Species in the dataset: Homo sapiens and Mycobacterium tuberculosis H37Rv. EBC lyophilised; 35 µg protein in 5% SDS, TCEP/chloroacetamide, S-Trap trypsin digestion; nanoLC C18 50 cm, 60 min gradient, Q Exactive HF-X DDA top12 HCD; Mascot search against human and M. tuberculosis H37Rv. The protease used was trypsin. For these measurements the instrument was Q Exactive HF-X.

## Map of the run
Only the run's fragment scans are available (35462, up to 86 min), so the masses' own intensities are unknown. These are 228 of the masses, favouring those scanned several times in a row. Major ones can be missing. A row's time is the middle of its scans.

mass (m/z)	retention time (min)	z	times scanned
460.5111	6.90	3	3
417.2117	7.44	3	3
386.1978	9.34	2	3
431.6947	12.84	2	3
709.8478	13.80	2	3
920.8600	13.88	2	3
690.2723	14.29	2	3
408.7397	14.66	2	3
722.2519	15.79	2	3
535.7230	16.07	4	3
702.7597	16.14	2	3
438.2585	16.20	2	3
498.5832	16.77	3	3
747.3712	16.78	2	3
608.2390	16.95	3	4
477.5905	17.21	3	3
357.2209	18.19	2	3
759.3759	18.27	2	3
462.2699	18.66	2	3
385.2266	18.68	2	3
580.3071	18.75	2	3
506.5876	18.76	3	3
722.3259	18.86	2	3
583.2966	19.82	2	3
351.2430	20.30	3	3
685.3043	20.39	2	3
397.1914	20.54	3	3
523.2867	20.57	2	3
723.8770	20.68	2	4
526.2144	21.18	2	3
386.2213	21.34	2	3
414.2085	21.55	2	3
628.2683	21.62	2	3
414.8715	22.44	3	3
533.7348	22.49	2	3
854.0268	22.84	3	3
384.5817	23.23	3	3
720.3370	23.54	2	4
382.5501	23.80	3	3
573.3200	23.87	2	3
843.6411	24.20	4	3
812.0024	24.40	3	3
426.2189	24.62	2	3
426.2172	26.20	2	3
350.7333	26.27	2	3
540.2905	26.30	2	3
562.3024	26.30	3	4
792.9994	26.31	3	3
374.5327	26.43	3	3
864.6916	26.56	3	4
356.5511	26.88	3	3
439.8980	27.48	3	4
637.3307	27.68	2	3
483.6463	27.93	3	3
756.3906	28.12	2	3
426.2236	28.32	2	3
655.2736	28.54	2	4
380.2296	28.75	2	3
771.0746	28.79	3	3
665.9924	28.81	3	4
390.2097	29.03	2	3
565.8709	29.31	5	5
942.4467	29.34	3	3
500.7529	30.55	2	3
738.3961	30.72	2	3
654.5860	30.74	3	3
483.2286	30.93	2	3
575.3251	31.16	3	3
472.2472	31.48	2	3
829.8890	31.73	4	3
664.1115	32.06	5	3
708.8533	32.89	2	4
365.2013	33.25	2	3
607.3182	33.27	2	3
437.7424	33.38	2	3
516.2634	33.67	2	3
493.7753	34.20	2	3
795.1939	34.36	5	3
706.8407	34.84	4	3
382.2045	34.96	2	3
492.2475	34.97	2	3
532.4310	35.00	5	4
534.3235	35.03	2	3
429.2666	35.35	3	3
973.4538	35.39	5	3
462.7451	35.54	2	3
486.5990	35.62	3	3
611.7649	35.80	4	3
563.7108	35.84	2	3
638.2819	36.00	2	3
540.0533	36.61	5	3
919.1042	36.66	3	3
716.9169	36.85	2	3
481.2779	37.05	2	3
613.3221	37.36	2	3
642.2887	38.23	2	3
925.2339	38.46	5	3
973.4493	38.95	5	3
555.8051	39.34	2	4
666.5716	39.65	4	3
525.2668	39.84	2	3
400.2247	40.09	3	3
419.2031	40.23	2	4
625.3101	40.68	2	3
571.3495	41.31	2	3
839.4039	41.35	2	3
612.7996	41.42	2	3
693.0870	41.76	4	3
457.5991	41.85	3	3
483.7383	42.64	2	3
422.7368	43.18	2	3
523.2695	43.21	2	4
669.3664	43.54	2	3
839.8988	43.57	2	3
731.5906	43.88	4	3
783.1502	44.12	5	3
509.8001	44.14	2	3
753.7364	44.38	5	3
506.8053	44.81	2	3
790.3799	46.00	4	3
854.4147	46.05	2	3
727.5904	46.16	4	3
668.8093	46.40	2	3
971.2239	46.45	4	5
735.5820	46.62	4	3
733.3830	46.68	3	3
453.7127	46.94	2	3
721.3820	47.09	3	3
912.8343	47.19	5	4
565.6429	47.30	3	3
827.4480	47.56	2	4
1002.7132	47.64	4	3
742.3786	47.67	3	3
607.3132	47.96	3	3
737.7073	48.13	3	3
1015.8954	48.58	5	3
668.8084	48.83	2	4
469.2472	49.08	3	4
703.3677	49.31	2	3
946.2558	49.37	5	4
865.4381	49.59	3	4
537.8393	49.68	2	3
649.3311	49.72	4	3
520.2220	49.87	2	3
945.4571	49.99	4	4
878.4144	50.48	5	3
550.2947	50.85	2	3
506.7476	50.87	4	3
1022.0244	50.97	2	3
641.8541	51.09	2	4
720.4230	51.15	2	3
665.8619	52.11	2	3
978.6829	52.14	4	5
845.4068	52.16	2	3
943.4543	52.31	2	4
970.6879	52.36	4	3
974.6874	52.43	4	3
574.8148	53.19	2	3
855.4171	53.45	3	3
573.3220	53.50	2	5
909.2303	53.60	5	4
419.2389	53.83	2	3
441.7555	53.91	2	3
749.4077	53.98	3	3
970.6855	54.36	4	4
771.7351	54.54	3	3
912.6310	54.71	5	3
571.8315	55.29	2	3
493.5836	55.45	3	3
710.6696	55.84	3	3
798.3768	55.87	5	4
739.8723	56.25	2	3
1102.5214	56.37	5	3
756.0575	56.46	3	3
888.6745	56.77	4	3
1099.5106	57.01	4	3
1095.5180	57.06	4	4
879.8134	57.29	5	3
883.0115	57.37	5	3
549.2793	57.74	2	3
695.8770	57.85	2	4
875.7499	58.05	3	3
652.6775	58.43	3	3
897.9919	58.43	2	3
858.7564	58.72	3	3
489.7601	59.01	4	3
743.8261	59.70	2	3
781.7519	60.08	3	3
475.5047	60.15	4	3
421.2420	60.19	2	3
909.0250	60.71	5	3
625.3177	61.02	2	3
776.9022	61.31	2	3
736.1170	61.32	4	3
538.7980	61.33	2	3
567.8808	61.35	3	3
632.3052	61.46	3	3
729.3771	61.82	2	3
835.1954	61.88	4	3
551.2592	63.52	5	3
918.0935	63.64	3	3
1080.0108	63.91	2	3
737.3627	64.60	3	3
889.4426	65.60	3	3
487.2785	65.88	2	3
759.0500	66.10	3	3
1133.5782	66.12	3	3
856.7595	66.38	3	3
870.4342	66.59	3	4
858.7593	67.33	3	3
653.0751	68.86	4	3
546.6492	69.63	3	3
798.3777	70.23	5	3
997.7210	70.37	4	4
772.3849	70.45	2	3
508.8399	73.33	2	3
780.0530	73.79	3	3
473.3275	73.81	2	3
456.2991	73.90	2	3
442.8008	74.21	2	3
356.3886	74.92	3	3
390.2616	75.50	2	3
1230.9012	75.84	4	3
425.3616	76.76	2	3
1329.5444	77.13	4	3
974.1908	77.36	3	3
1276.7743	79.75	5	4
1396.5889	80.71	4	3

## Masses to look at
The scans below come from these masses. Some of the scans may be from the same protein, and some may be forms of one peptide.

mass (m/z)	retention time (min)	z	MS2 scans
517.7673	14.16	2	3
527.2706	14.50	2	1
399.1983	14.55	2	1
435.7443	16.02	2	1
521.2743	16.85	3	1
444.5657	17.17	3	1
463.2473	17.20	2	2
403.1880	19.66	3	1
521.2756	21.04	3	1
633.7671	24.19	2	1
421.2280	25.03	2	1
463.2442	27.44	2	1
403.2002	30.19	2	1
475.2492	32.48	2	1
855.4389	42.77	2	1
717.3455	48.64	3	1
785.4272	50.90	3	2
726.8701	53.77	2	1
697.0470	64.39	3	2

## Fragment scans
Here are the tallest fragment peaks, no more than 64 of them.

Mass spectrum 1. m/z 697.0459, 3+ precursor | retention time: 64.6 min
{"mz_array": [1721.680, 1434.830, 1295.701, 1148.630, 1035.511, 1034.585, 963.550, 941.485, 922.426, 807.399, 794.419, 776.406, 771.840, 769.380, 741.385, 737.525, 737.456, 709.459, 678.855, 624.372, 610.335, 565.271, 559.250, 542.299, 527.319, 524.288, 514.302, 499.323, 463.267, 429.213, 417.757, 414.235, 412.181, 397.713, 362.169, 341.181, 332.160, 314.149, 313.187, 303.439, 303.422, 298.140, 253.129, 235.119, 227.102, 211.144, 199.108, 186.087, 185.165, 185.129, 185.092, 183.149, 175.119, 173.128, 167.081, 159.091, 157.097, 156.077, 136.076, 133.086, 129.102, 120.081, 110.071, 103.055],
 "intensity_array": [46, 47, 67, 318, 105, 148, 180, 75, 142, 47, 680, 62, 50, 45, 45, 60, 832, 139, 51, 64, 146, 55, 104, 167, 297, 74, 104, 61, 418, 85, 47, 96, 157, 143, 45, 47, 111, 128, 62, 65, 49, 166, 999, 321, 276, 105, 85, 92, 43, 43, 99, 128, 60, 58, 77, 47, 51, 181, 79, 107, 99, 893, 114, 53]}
Call: KGEVLPLPEANFPSFPLPH, probability 99%
Assignments: 110.071: Imm-H; 120.081: Imm-F; 156.077: y1; 157.097: int. PS-CO; 167.081: int. PS-H2O; 183.149: int. LP-CO; 185.092: int. PS; 186.087: int. AN; 199.108: b4-NH3++; 211.144: int. LP; 227.102: int. PE; 235.119: y2-H2O; 253.129: y2; 298.140: b3-NH3; 314.149: int. FPS-H2O; 332.160: int. FPS; 397.713: y7++; 412.181: int. PEAN; 414.235: b4; 417.757: b8++; 429.213: int. PSFP; 463.267: y4; 499.323: a5; 527.319: b5; 542.299: int. PSFPL; 559.250: int. PEANF; 610.335: y5; 624.372: b6; 709.459: a7; 737.456: b7; 776.406: y7-H2O; 794.419: y7; 941.485: y8; 963.550: b9; 1034.585: b10; 1148.630: b11; 1295.701: b12

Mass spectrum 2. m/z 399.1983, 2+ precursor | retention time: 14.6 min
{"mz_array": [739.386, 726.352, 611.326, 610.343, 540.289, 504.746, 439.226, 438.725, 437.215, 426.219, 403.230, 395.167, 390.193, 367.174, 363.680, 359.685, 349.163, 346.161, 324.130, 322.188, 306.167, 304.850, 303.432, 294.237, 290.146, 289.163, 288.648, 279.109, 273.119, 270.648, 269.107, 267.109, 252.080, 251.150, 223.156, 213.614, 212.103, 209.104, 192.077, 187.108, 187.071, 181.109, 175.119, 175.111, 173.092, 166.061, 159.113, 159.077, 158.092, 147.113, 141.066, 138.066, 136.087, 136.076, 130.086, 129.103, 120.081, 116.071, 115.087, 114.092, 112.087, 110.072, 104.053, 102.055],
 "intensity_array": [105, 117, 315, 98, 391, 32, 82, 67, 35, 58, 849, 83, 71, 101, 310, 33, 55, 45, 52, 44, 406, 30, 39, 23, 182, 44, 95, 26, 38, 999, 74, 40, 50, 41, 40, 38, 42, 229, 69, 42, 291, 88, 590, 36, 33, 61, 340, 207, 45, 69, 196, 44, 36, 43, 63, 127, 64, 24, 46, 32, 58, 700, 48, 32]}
Call: ADAHLDR, probability 99%
Assignments: 110.072: Imm-H; 112.087: Imm-R-NH3; 158.092: y1-NH3; 159.077: a2; 175.119: y1; 181.109: int. AH-CO; 187.071: b2; 209.104: int. AH; 223.156: int. HL-CO; 251.150: int. HL; 270.648: y4++; 273.119: y2-NH3; 290.146: y2; 306.167: y5++; 322.188: int. AHL; 324.130: int. DAH; 363.680: y6++; 367.174: a4; 390.193: parent-H2O++; 395.167: b4; 403.230: y3; 437.215: int. DAHL; 540.289: y4; 611.326: y5; 726.352: y6

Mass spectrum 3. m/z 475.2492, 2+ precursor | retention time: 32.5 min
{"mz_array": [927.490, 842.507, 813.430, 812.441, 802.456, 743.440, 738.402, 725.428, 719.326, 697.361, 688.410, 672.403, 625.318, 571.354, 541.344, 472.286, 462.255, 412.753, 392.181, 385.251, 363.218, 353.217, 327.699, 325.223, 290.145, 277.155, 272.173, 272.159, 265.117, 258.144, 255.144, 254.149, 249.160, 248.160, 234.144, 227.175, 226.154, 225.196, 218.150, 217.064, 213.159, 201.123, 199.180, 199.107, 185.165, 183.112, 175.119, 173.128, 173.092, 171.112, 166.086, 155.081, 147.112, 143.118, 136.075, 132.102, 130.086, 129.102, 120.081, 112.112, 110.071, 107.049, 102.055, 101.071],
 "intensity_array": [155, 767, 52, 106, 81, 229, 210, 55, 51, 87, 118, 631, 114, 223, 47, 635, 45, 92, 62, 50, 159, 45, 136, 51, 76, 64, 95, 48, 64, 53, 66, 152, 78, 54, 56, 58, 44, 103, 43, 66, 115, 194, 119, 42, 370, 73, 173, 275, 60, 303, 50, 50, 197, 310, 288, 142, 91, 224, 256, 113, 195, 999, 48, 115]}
Call: M(ox)NFRPGVL, probability 90%
Assignments: 120.081: Imm-F; 132.102: y1; 213.159: y2-H2O; 385.251: y4; 541.344: y5; 688.410: y6; 719.326: b6; 802.456: y7

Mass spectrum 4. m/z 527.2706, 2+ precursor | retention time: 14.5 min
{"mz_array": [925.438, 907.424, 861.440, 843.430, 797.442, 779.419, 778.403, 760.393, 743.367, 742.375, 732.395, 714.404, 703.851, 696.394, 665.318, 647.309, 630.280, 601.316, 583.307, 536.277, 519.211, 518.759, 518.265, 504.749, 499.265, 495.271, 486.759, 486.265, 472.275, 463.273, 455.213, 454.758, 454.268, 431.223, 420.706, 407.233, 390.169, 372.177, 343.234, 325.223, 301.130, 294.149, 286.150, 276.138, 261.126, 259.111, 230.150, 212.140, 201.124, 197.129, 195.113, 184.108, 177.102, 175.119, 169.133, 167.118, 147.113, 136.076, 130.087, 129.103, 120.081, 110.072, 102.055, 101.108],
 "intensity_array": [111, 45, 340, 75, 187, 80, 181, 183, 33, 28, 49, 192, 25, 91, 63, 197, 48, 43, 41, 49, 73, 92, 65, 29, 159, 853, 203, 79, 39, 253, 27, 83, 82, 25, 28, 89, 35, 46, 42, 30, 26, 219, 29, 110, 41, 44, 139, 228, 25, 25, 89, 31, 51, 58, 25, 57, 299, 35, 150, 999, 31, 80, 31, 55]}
Call: KM(ox)LEEIM(ox)K, probability 99%
Assignments: 101.108: a1; 102.055: Imm-E; 129.103: y1-H2O; 130.087: y1-NH3; 147.113: y1; 212.140: b2-CH4SO; 230.150: y2-CH4SO; 259.111: b2-NH3; 276.138: b2; 294.149: y2; 325.223: b3-CH4SO; 343.234: y3-CH4SO; 372.177: int. LEE; 390.169: int. M(ox)LE; 407.233: y3; 454.268: b4-CH4SO; 472.275: y4-CH4SO; 495.271: parent-CH4SO++; 518.265: b4; 518.759: parent-NH3++; 519.211: int. M(ox)LEE; 536.277: y4; 583.307: b5-CH4SO; 601.316: y5-CH4SO; 630.280: b5-NH3; 647.309: b5; 665.318: y5; 696.394: b6-CH4SO; 714.404: y6-CH4SO; 732.395: a6; 742.375: b6-H2O; 743.367: b6-NH3; 760.393: b6; 778.403: y6; 843.430: b7-CH4SO; 861.440: y7-CH4SO; 907.424: b7; 925.438: y7

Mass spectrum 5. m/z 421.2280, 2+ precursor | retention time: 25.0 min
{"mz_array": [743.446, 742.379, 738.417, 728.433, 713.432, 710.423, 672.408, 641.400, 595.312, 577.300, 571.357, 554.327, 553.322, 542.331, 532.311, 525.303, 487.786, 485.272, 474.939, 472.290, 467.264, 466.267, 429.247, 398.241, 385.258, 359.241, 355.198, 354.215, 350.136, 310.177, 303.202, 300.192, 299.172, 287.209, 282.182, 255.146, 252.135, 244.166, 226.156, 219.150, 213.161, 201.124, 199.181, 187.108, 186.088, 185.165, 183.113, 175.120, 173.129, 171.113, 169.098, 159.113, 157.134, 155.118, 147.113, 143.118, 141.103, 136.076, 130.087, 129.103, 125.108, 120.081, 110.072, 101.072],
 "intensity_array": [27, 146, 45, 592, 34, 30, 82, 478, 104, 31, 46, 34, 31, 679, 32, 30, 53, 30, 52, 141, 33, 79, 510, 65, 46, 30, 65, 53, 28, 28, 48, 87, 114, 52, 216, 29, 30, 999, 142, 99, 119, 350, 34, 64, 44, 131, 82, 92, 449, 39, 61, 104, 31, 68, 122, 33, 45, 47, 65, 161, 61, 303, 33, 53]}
Call: VFEYGVK, probability 90%
Assignments: 120.081: Imm-F; 129.103: y1-H2O; 130.087: y1-NH3; 136.076: Imm-Y; 147.113: y1; 219.150: a2; 303.202: y3; 466.267: y4; 577.300: y5-H2O; 595.312: y5; 742.379: y6

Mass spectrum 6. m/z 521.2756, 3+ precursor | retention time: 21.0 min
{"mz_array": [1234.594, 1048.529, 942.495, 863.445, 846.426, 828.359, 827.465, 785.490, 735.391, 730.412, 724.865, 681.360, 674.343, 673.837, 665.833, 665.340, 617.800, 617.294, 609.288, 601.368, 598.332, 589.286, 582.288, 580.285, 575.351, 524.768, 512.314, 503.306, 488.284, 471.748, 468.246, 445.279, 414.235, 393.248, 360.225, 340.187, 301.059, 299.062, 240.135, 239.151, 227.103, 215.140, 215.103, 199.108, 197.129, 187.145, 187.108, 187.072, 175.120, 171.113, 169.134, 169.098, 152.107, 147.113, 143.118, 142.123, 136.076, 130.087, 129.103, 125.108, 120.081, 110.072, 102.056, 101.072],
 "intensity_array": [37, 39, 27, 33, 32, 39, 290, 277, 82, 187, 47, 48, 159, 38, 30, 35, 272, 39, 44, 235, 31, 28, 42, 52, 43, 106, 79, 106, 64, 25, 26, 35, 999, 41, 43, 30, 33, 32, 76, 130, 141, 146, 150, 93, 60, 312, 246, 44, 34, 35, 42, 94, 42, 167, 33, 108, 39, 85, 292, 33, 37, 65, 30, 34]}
Call: LTIGEGQQHH(ox)LGGAK, probability 85%; else none of these, probability 15%
Assignments: 101.072: Imm-Q; 102.056: Imm-E; 110.072: Imm-H; 129.103: y1-H2O; 130.087: y1-NH3; 147.113: y1; 187.145: a2; 197.129: b2-H2O; 215.140: b2; 445.279: y5; 524.768: y10++; 580.285: y11-H2O++; 589.286: y11++; 598.332: y6; 609.288: y12-NH3++; 617.800: y12++; 665.340: y13-H2O++; 665.833: y13-NH3++; 674.343: y13++; 681.360: b7-H2O; 724.865: y14++; 735.391: y7; 846.426: y8-NH3; 863.445: y8; 1048.529: y10; 1234.594: y12

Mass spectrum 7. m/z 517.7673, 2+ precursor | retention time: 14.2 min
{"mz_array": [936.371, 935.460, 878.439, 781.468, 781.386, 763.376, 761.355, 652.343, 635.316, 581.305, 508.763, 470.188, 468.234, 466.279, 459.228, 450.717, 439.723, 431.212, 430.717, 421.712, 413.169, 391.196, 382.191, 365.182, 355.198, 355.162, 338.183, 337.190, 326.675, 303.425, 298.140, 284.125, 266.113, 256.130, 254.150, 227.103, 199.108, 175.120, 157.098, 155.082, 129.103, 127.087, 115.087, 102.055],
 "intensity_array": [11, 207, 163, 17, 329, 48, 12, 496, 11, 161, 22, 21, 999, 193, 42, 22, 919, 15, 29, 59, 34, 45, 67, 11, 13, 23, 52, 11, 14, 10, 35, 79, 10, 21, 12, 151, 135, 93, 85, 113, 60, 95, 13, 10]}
Call: VGPEADKYR, probability 99%
Assignments: 102.055: Imm-E; 127.087: int. GP-CO; 129.103: a2; 155.082: int. GP; 157.098: b2; 175.120: y1; 199.108: int. PE-CO; 227.103: int. PE; 254.150: b3; 266.113: int. GPE-H2O; 284.125: int. GPE; 298.140: int. PEA; 326.675: y5++; 338.183: y2; 355.162: int. GPEA; 365.182: b4-H2O; 382.191: y6-H2O++; 391.196: y6++; 413.169: int. PEAD; 430.717: b8++; 431.212: y7-NH3++; 439.723: y7++; 459.228: y8-H2O++; 466.279: y3; 468.234: y8++; 508.763: parent-H2O++; 581.305: y4; 635.316: y5-NH3; 652.343: y5; 763.376: y6-H2O; 781.386: y6; 878.439: y7; 935.460: y8

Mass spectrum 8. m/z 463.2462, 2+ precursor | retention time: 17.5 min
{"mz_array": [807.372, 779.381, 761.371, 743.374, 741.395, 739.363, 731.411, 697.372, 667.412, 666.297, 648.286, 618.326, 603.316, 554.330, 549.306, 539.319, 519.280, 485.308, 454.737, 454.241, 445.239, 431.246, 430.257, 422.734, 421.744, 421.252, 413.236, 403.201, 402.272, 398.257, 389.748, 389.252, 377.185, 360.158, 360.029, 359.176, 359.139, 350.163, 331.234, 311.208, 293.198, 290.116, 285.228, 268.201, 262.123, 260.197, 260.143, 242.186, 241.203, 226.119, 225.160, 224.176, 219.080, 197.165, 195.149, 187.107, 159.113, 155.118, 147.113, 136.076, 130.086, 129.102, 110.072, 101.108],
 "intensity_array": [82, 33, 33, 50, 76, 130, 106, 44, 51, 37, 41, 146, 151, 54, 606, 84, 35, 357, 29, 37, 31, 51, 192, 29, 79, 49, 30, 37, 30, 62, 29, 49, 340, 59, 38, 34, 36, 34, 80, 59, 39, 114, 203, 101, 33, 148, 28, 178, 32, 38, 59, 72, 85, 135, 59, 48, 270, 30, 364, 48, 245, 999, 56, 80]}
Call: KLC(triox)MAALK, probability 85%; else none of these, probability 15%
Assignments: 101.108: a1; 129.102: y1-H2O; 130.086: y1-NH3; 147.113: y1; 224.176: b2-H2O; 225.160: b2-NH3; 242.186: b2; 260.197: y2; 331.234: y3; 402.272: y4; 454.241: parent-H2O++; 454.737: parent-NH3++; 648.286: b6-H2O; 666.297: b6; 761.371: b7-H2O; 779.381: b7

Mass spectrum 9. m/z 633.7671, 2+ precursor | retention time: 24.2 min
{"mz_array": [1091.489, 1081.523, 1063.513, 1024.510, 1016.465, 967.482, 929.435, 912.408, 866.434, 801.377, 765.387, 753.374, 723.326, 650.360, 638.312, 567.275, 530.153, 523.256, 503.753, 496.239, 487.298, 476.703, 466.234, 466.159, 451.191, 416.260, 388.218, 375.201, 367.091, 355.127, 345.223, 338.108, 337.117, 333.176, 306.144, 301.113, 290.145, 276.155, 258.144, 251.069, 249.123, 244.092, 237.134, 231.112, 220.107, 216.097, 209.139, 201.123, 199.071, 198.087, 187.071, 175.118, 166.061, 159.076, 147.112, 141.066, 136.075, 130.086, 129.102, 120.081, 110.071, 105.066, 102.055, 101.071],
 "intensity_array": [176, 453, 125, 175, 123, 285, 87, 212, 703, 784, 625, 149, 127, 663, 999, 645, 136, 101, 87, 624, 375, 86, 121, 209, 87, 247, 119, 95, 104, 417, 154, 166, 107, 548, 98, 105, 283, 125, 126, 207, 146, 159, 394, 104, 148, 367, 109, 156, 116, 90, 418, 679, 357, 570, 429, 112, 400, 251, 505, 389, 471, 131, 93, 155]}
Call: VC(triox)SQYAAYGEK, probability 90%
Assignments: 101.071: Imm-Q; 102.055: Imm-E; 129.102: y1-H2O; 130.086: y1-NH3; 136.075: Imm-Y; 147.112: y1; 251.069: b2; 258.144: y2-H2O; 276.155: y2; 306.144: int. YAA; 333.176: y3; 367.091: int. C(triox)SQ; 466.159: b4; 496.239: y4; 530.153: int. C(triox)SQY; 567.275: y5; 638.312: y6; 801.377: y7; 912.408: y8-NH3; 929.435: y8; 1016.465: y9

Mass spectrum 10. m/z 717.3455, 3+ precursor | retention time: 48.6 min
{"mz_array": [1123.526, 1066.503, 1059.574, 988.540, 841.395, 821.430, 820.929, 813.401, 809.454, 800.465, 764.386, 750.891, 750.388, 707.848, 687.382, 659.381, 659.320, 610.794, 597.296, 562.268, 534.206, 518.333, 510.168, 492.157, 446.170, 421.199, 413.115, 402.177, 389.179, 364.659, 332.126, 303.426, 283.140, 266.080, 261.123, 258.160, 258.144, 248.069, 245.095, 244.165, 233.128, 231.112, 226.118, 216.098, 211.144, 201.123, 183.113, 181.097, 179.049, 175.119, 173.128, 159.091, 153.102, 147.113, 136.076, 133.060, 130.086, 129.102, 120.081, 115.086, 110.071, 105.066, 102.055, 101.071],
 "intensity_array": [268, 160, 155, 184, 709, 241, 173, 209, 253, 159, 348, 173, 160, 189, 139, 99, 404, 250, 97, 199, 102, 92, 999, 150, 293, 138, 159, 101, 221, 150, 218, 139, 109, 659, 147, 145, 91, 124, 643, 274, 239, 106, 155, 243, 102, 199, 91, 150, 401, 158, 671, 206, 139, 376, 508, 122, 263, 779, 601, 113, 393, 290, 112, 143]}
Call: DHSHGPPLPQGPPPLLPM(ox)SC(cam), probability 95%
Assignments: 101.071: Imm-Q; 110.071: Imm-H; 179.049: y1; 248.069: y2-H2O; 266.080: y2; 283.140: int. PQG; 332.126: int. PM(ox)S; 364.659: b7++; 413.115: y3; 421.199: b8++; 446.170: y4-CH4SO; 492.157: y4-H2O; 510.168: y4; 518.333: int. PPPLL; 534.206: b5; 562.268: b11++; 610.794: b12++; 659.320: b13++; 707.848: b14++; 764.386: b15++; 813.401: a8; 820.929: b16++; 821.430: b16++ iso1; 841.395: b8; 1066.503: b10; 1123.526: b11

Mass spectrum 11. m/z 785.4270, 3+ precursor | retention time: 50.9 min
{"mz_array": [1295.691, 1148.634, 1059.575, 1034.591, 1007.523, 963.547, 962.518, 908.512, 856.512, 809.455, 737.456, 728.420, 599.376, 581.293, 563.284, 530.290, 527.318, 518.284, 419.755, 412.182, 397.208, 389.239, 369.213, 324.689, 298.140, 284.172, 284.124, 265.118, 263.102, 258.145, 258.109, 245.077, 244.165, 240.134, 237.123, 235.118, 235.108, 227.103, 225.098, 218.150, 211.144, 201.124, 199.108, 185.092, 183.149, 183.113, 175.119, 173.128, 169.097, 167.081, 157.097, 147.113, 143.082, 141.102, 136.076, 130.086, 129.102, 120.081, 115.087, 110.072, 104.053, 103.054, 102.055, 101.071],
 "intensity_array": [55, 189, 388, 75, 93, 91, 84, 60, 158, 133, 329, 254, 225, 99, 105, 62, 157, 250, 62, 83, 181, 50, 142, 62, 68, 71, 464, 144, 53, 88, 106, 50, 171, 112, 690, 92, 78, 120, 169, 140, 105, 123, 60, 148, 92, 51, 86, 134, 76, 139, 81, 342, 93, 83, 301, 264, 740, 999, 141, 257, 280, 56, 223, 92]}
Against scan 1, the neutral mass is about 265.14 Da heavier. Recurring here: scan 1's b5, b7, b9, b10, b11 and b12. Moved by the same mass, divided by the ion's charge: that scan's y2 to 518.284 (y4 here), y4 to 728.420 (y6 here), y7 to 1059.575 (y9 here), y7++ to 530.290 (y9++ here).
Call: KGEVLPLPEANFPSFPLPHHK, probability 99%
Assignments: 102.055: Imm-E; 110.072: Imm-H; 120.081: Imm-F; 129.102: y1-H2O; 130.086: y1-NH3; 147.113: y1; 169.097: b2-NH3; 199.108: b4-NH3++; 284.172: y2; 298.140: b3-NH3; 397.208: b4-NH3; 412.182: int. PEAN; 518.284: y4; 527.318: b5; 530.290: y9++; 728.420: y6; 737.456: b7; 962.518: y8; 963.547: b9; 1034.591: b10; 1059.575: y9; 1148.634: b11; 1295.691: b12

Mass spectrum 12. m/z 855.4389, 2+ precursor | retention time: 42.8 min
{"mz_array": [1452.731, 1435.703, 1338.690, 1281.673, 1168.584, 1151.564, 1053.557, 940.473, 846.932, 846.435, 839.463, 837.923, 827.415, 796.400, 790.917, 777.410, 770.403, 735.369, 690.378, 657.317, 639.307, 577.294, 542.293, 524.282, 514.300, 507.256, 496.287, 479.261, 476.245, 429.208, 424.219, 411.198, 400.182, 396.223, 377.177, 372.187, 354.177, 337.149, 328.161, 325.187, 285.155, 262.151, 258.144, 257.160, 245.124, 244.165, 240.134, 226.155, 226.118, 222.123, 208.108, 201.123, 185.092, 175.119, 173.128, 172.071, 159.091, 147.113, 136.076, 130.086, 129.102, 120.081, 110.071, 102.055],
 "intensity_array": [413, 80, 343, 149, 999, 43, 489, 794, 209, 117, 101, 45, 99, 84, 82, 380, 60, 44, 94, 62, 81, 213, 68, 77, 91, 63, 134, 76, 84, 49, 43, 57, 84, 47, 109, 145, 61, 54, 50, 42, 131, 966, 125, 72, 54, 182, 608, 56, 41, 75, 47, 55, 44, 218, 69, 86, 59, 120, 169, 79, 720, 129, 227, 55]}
Call: EKNGIDIYSLTVDSR, probability 99%
Assignments: 102.055: a1; 136.076: Imm-Y; 172.071: int. NG; 173.128: int. SL-CO; 175.119: y1; 201.123: int. SL; 240.134: b2-H2O; 245.124: y2-NH3; 258.144: b2; 262.151: y2; 285.155: int. NGI; 354.177: b3-H2O; 372.187: b3; 377.177: y3; 400.182: int. NGID; 411.198: b4-H2O; 429.208: b4; 476.245: y4; 514.300: a5; 524.282: b5-H2O; 542.293: b5; 577.294: y5; 639.307: b6-H2O; 657.317: b6; 690.378: y6; 770.403: b7; 777.410: y7; 790.917: y14++; 846.435: parent-H2O++; 846.932: parent-NH3++; 940.473: y8; 1053.557: y9; 1151.564: y10-NH3; 1168.584: y10; 1281.673: y11; 1338.690: y12; 1435.703: y13-NH3; 1452.731: y13

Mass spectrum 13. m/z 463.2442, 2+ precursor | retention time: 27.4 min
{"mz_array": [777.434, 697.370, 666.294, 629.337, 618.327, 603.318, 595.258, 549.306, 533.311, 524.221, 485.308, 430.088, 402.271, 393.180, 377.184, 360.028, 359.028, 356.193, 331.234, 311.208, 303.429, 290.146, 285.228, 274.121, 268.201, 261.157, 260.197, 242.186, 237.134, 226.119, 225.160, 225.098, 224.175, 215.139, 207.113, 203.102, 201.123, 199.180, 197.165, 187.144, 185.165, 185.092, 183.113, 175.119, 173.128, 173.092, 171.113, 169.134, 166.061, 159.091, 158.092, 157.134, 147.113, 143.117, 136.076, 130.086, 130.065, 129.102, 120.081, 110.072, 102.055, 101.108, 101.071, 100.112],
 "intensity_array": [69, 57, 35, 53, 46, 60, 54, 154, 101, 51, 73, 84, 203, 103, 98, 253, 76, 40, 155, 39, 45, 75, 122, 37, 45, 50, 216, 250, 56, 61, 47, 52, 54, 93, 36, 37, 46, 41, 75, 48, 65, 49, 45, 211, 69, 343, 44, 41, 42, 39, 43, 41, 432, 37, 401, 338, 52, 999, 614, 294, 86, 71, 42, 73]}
Same precursor as scan 8, but 10 min later. Recurring here: scan 8's b2, b6, y1, y2, y3 and y4.
Call: KLC(triox)MAALK, probability 90%
Assignments: 101.108: a1; 129.102: y1-H2O; 130.086: y1-NH3; 147.113: y1; 224.175: b2-H2O; 225.160: b2-NH3; 242.186: b2; 260.197: y2; 274.121: int. MAA; 331.234: y3; 393.180: b3; 402.271: y4; 524.221: b4; 533.311: y5; 595.258: b5; 666.294: b6

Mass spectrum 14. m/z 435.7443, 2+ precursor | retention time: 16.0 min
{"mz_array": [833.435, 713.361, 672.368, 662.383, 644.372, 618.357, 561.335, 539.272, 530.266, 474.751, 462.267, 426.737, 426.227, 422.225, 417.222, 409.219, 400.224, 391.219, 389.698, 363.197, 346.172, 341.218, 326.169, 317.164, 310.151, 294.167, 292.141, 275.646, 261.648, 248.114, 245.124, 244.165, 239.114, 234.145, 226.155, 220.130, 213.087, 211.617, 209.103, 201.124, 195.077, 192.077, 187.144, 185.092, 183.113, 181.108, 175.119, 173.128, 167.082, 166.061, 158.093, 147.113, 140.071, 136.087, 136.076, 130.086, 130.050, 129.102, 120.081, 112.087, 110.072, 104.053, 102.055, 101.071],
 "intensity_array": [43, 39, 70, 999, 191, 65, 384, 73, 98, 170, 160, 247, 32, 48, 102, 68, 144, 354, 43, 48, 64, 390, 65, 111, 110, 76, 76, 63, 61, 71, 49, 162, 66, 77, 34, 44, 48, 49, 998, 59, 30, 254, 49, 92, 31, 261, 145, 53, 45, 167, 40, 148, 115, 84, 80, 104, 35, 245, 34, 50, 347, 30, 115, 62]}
Call: AHTVVTSR, probability 99%
Assignments: 110.072: Imm-H; 112.087: Imm-R-NH3; 158.093: y1-NH3; 173.128: int. TV-CO; 175.119: y1; 181.108: a2; 183.113: int. TV-H2O; 201.124: int. TV; 209.103: b2; 239.114: int. HT; 245.124: y2-NH3; 292.141: b3-H2O; 310.151: b3; 346.172: y3-NH3; 363.197: y3; 391.219: y7-H2O++; 400.224: y7++; 409.219: b4; 426.737: parent-H2O++; 462.267: y4; 561.335: y5; 644.372: y6-H2O; 662.383: y6

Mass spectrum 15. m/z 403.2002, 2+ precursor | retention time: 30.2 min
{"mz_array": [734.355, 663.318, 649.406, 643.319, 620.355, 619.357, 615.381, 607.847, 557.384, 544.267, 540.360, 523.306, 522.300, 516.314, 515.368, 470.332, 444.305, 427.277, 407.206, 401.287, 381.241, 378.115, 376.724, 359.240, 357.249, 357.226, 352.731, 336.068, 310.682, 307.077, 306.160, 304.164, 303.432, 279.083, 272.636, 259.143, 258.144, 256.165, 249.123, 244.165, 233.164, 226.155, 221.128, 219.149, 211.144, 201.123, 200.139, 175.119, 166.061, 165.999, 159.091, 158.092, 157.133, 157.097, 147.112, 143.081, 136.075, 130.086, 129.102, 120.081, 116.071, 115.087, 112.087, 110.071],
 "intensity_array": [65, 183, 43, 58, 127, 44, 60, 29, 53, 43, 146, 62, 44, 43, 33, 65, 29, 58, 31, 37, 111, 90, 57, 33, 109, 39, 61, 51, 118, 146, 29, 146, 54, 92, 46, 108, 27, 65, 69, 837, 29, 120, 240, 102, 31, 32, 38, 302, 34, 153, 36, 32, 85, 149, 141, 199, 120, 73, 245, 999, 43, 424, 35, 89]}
Call: not identified

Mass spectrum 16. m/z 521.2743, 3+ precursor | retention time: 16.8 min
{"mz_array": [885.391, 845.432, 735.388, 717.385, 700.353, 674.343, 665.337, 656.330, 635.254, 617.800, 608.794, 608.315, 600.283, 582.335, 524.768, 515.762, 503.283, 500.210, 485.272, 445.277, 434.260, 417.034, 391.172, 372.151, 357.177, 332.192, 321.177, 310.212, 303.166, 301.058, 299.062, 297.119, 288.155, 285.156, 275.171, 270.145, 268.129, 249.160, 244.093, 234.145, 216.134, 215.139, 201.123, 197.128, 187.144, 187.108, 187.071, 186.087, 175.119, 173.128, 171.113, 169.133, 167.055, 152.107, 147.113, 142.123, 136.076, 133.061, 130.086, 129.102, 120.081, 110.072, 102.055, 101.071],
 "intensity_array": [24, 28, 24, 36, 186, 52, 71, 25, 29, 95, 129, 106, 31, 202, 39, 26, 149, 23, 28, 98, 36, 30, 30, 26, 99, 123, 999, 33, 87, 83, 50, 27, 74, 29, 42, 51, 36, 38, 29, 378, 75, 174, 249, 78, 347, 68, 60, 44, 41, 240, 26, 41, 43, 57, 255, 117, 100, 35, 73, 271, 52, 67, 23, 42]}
The same precursor as scan 6, but 4 min earlier. A modification may sit on another residue here, which would move the fragments between the two sites. The peaks in common include scan 6's b2, y1, y5, y7, y10++, y12++ and y13++.
Call: LTIGEGQQH(ox)HLGGAK, probability 85%; else none of these, probability 15%
Assignments: 101.071: Imm-Q; 102.055: Imm-E; 110.072: Imm-H; 129.102: y1-H2O; 130.086: y1-NH3; 147.113: y1; 186.087: int. GGA; 187.144: a2; 197.128: b2-H2O; 201.123: y2-NH3; 215.139: b2; 244.093: int. GEG; 275.171: y3; 310.212: b3-H2O; 332.192: y4; 357.177: int. IGEG; 372.151: int. GEGQ; 445.277: y5; 524.768: y10++; 582.335: y6; 608.794: y12-H2O++; 617.800: y12++; 665.337: y13-H2O++; 674.343: y13++; 735.388: y7

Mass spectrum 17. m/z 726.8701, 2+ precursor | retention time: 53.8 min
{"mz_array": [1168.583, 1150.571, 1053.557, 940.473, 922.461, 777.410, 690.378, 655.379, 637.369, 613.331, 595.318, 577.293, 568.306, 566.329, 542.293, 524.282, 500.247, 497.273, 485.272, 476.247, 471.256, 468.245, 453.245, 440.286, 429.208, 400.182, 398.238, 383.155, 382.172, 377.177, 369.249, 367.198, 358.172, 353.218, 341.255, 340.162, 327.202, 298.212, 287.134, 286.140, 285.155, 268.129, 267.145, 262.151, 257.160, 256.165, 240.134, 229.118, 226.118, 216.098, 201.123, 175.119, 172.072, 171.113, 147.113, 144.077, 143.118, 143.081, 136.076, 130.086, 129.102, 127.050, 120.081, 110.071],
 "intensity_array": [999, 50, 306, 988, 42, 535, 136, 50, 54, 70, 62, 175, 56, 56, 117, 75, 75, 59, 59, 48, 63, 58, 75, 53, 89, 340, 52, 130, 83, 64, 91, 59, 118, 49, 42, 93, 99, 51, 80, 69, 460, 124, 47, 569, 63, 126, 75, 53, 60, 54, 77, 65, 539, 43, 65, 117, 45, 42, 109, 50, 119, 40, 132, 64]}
Compared with scan 12, this peptide measures about 257.14 Da lighter. Shared peaks include that scan's y3, y4, y5, y6, y7, y8, y9 and y10. Shifted by that mass: that scan's b4 to 172.072 (b2 here), b5 to 285.155 (b3 here), b6 to 400.182 (b4 here).
Call: NGIDIYSLTVDSR, probability 99%
Assignments: 136.076: Imm-Y; 143.118: int. GI-CO; 144.077: a2; 171.113: int. GI; 172.072: b2; 175.119: y1; 201.123: int. SL; 229.118: int. ID; 257.160: a3; 262.151: y2; 267.145: b3-H2O; 268.129: b3-NH3; 285.155: b3; 286.140: int. GID; 377.177: y3; 382.172: b4-H2O; 383.155: b4-NH3; 400.182: b4; 476.247: y4; 577.293: y5; 690.378: y6; 777.410: y7; 922.461: y8-H2O; 940.473: y8; 1053.557: y9; 1150.571: y10-H2O; 1168.583: y10

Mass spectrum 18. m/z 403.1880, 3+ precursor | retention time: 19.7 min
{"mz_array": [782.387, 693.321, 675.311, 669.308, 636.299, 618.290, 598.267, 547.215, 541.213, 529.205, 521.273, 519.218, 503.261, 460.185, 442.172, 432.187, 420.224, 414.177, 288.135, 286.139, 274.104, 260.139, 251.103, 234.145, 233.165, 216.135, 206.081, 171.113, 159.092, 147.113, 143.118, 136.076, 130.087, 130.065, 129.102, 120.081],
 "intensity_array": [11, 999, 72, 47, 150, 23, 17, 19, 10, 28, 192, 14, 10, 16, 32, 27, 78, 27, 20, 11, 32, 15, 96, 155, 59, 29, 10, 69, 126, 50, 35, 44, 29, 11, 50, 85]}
Call: unknown

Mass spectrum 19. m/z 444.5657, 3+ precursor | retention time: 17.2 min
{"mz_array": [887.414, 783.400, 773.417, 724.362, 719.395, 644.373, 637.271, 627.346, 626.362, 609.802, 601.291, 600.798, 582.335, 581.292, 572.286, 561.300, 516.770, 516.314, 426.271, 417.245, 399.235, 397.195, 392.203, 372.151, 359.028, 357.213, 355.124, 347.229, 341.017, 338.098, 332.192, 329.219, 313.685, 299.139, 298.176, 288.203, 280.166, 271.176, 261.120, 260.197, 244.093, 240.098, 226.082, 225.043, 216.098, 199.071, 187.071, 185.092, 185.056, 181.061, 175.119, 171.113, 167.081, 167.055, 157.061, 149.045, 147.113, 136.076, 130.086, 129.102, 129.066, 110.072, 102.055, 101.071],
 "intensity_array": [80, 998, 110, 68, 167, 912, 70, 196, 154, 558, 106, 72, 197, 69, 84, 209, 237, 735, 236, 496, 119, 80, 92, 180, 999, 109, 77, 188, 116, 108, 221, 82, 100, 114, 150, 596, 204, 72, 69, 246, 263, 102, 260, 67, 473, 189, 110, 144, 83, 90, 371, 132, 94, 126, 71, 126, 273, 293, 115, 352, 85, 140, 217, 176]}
Compared with scan 16, this peptide measures about 230.13 Da lighter. Recurring here: that scan's y1, y4 and y6.
Call: IGEGQQHHLGGAK, probability 99%
Assignments: 101.071: Imm-Q; 102.055: Imm-E; 110.072: Imm-H; 129.102: y1-H2O; 130.086: y1-NH3; 147.113: y1; 171.113: b2; 332.192: y4; 516.770: y10++; 572.286: y11-H2O++; 581.292: y11++; 582.335: y6; 600.798: y12-H2O++; 601.291: y12-NH3++; 609.802: y12++; 719.395: y7; 887.414: b8

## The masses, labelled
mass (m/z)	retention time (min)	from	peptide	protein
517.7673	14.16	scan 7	VGPEADKYR	FGG
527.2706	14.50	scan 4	KM(ox)LEEIM(ox)K	FGG
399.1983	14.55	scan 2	ADAHLDR	HRG
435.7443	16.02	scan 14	AHTVVTSR	ITIH4
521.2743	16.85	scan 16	LTIGEGQQH(ox)HLGGAK	FGG
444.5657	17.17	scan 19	IGEGQQHHLGGAK	FGG
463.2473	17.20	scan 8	KLC(triox)MAALK	GC
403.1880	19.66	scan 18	unknown	-
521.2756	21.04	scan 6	LTIGEGQQHH(ox)LGGAK	FGG
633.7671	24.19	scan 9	VC(triox)SQYAAYGEK	GC
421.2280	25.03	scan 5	VFEYGVK	CFH
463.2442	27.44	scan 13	KLC(triox)MAALK	GC
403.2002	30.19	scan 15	unknown	-
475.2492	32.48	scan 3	M(ox)NFRPGVL	ITIH4
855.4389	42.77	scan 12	EKNGIDIYSLTVDSR	ITIH4
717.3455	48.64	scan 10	DHSHGPPLPQGPPPLLPM(ox)SC(cam)	HRG
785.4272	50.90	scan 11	KGEVLPLPEANFPSFPLPHHK	HRG
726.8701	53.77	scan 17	NGIDIYSLTVDSR	ITIH4
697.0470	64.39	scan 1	KGEVLPLPEANFPSFPLPH	HRG

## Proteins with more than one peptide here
- Scans 1, 2, 10 and 11: 4 peptides of Histidine-rich glycoprotein (HRG, P04196). These scans cover residues 54-60, 305-324 and 466-486 of its 525 residues.
- Scans 3, 12, 14 and 17: 4 peptides of Inter-alpha-trypsin inhibitor heavy chain H4 (ITIH4, Q14624). These scans cover residues 29-43, 49-56 and 658-665 of its 930 residues.
- Scans 4, 6, 7, 16 and 19: 4 peptides of Fibrinogen gamma chain (FGG, P02679). These scans cover residues 114-121, 293-301 and 418-432 of its 453 residues.
- Scans 8, 9 and 13: 2 peptides of Vitamin D-binding protein (GC, P02774). These scans cover residues 120-127 and 219-229 of its 474 residues.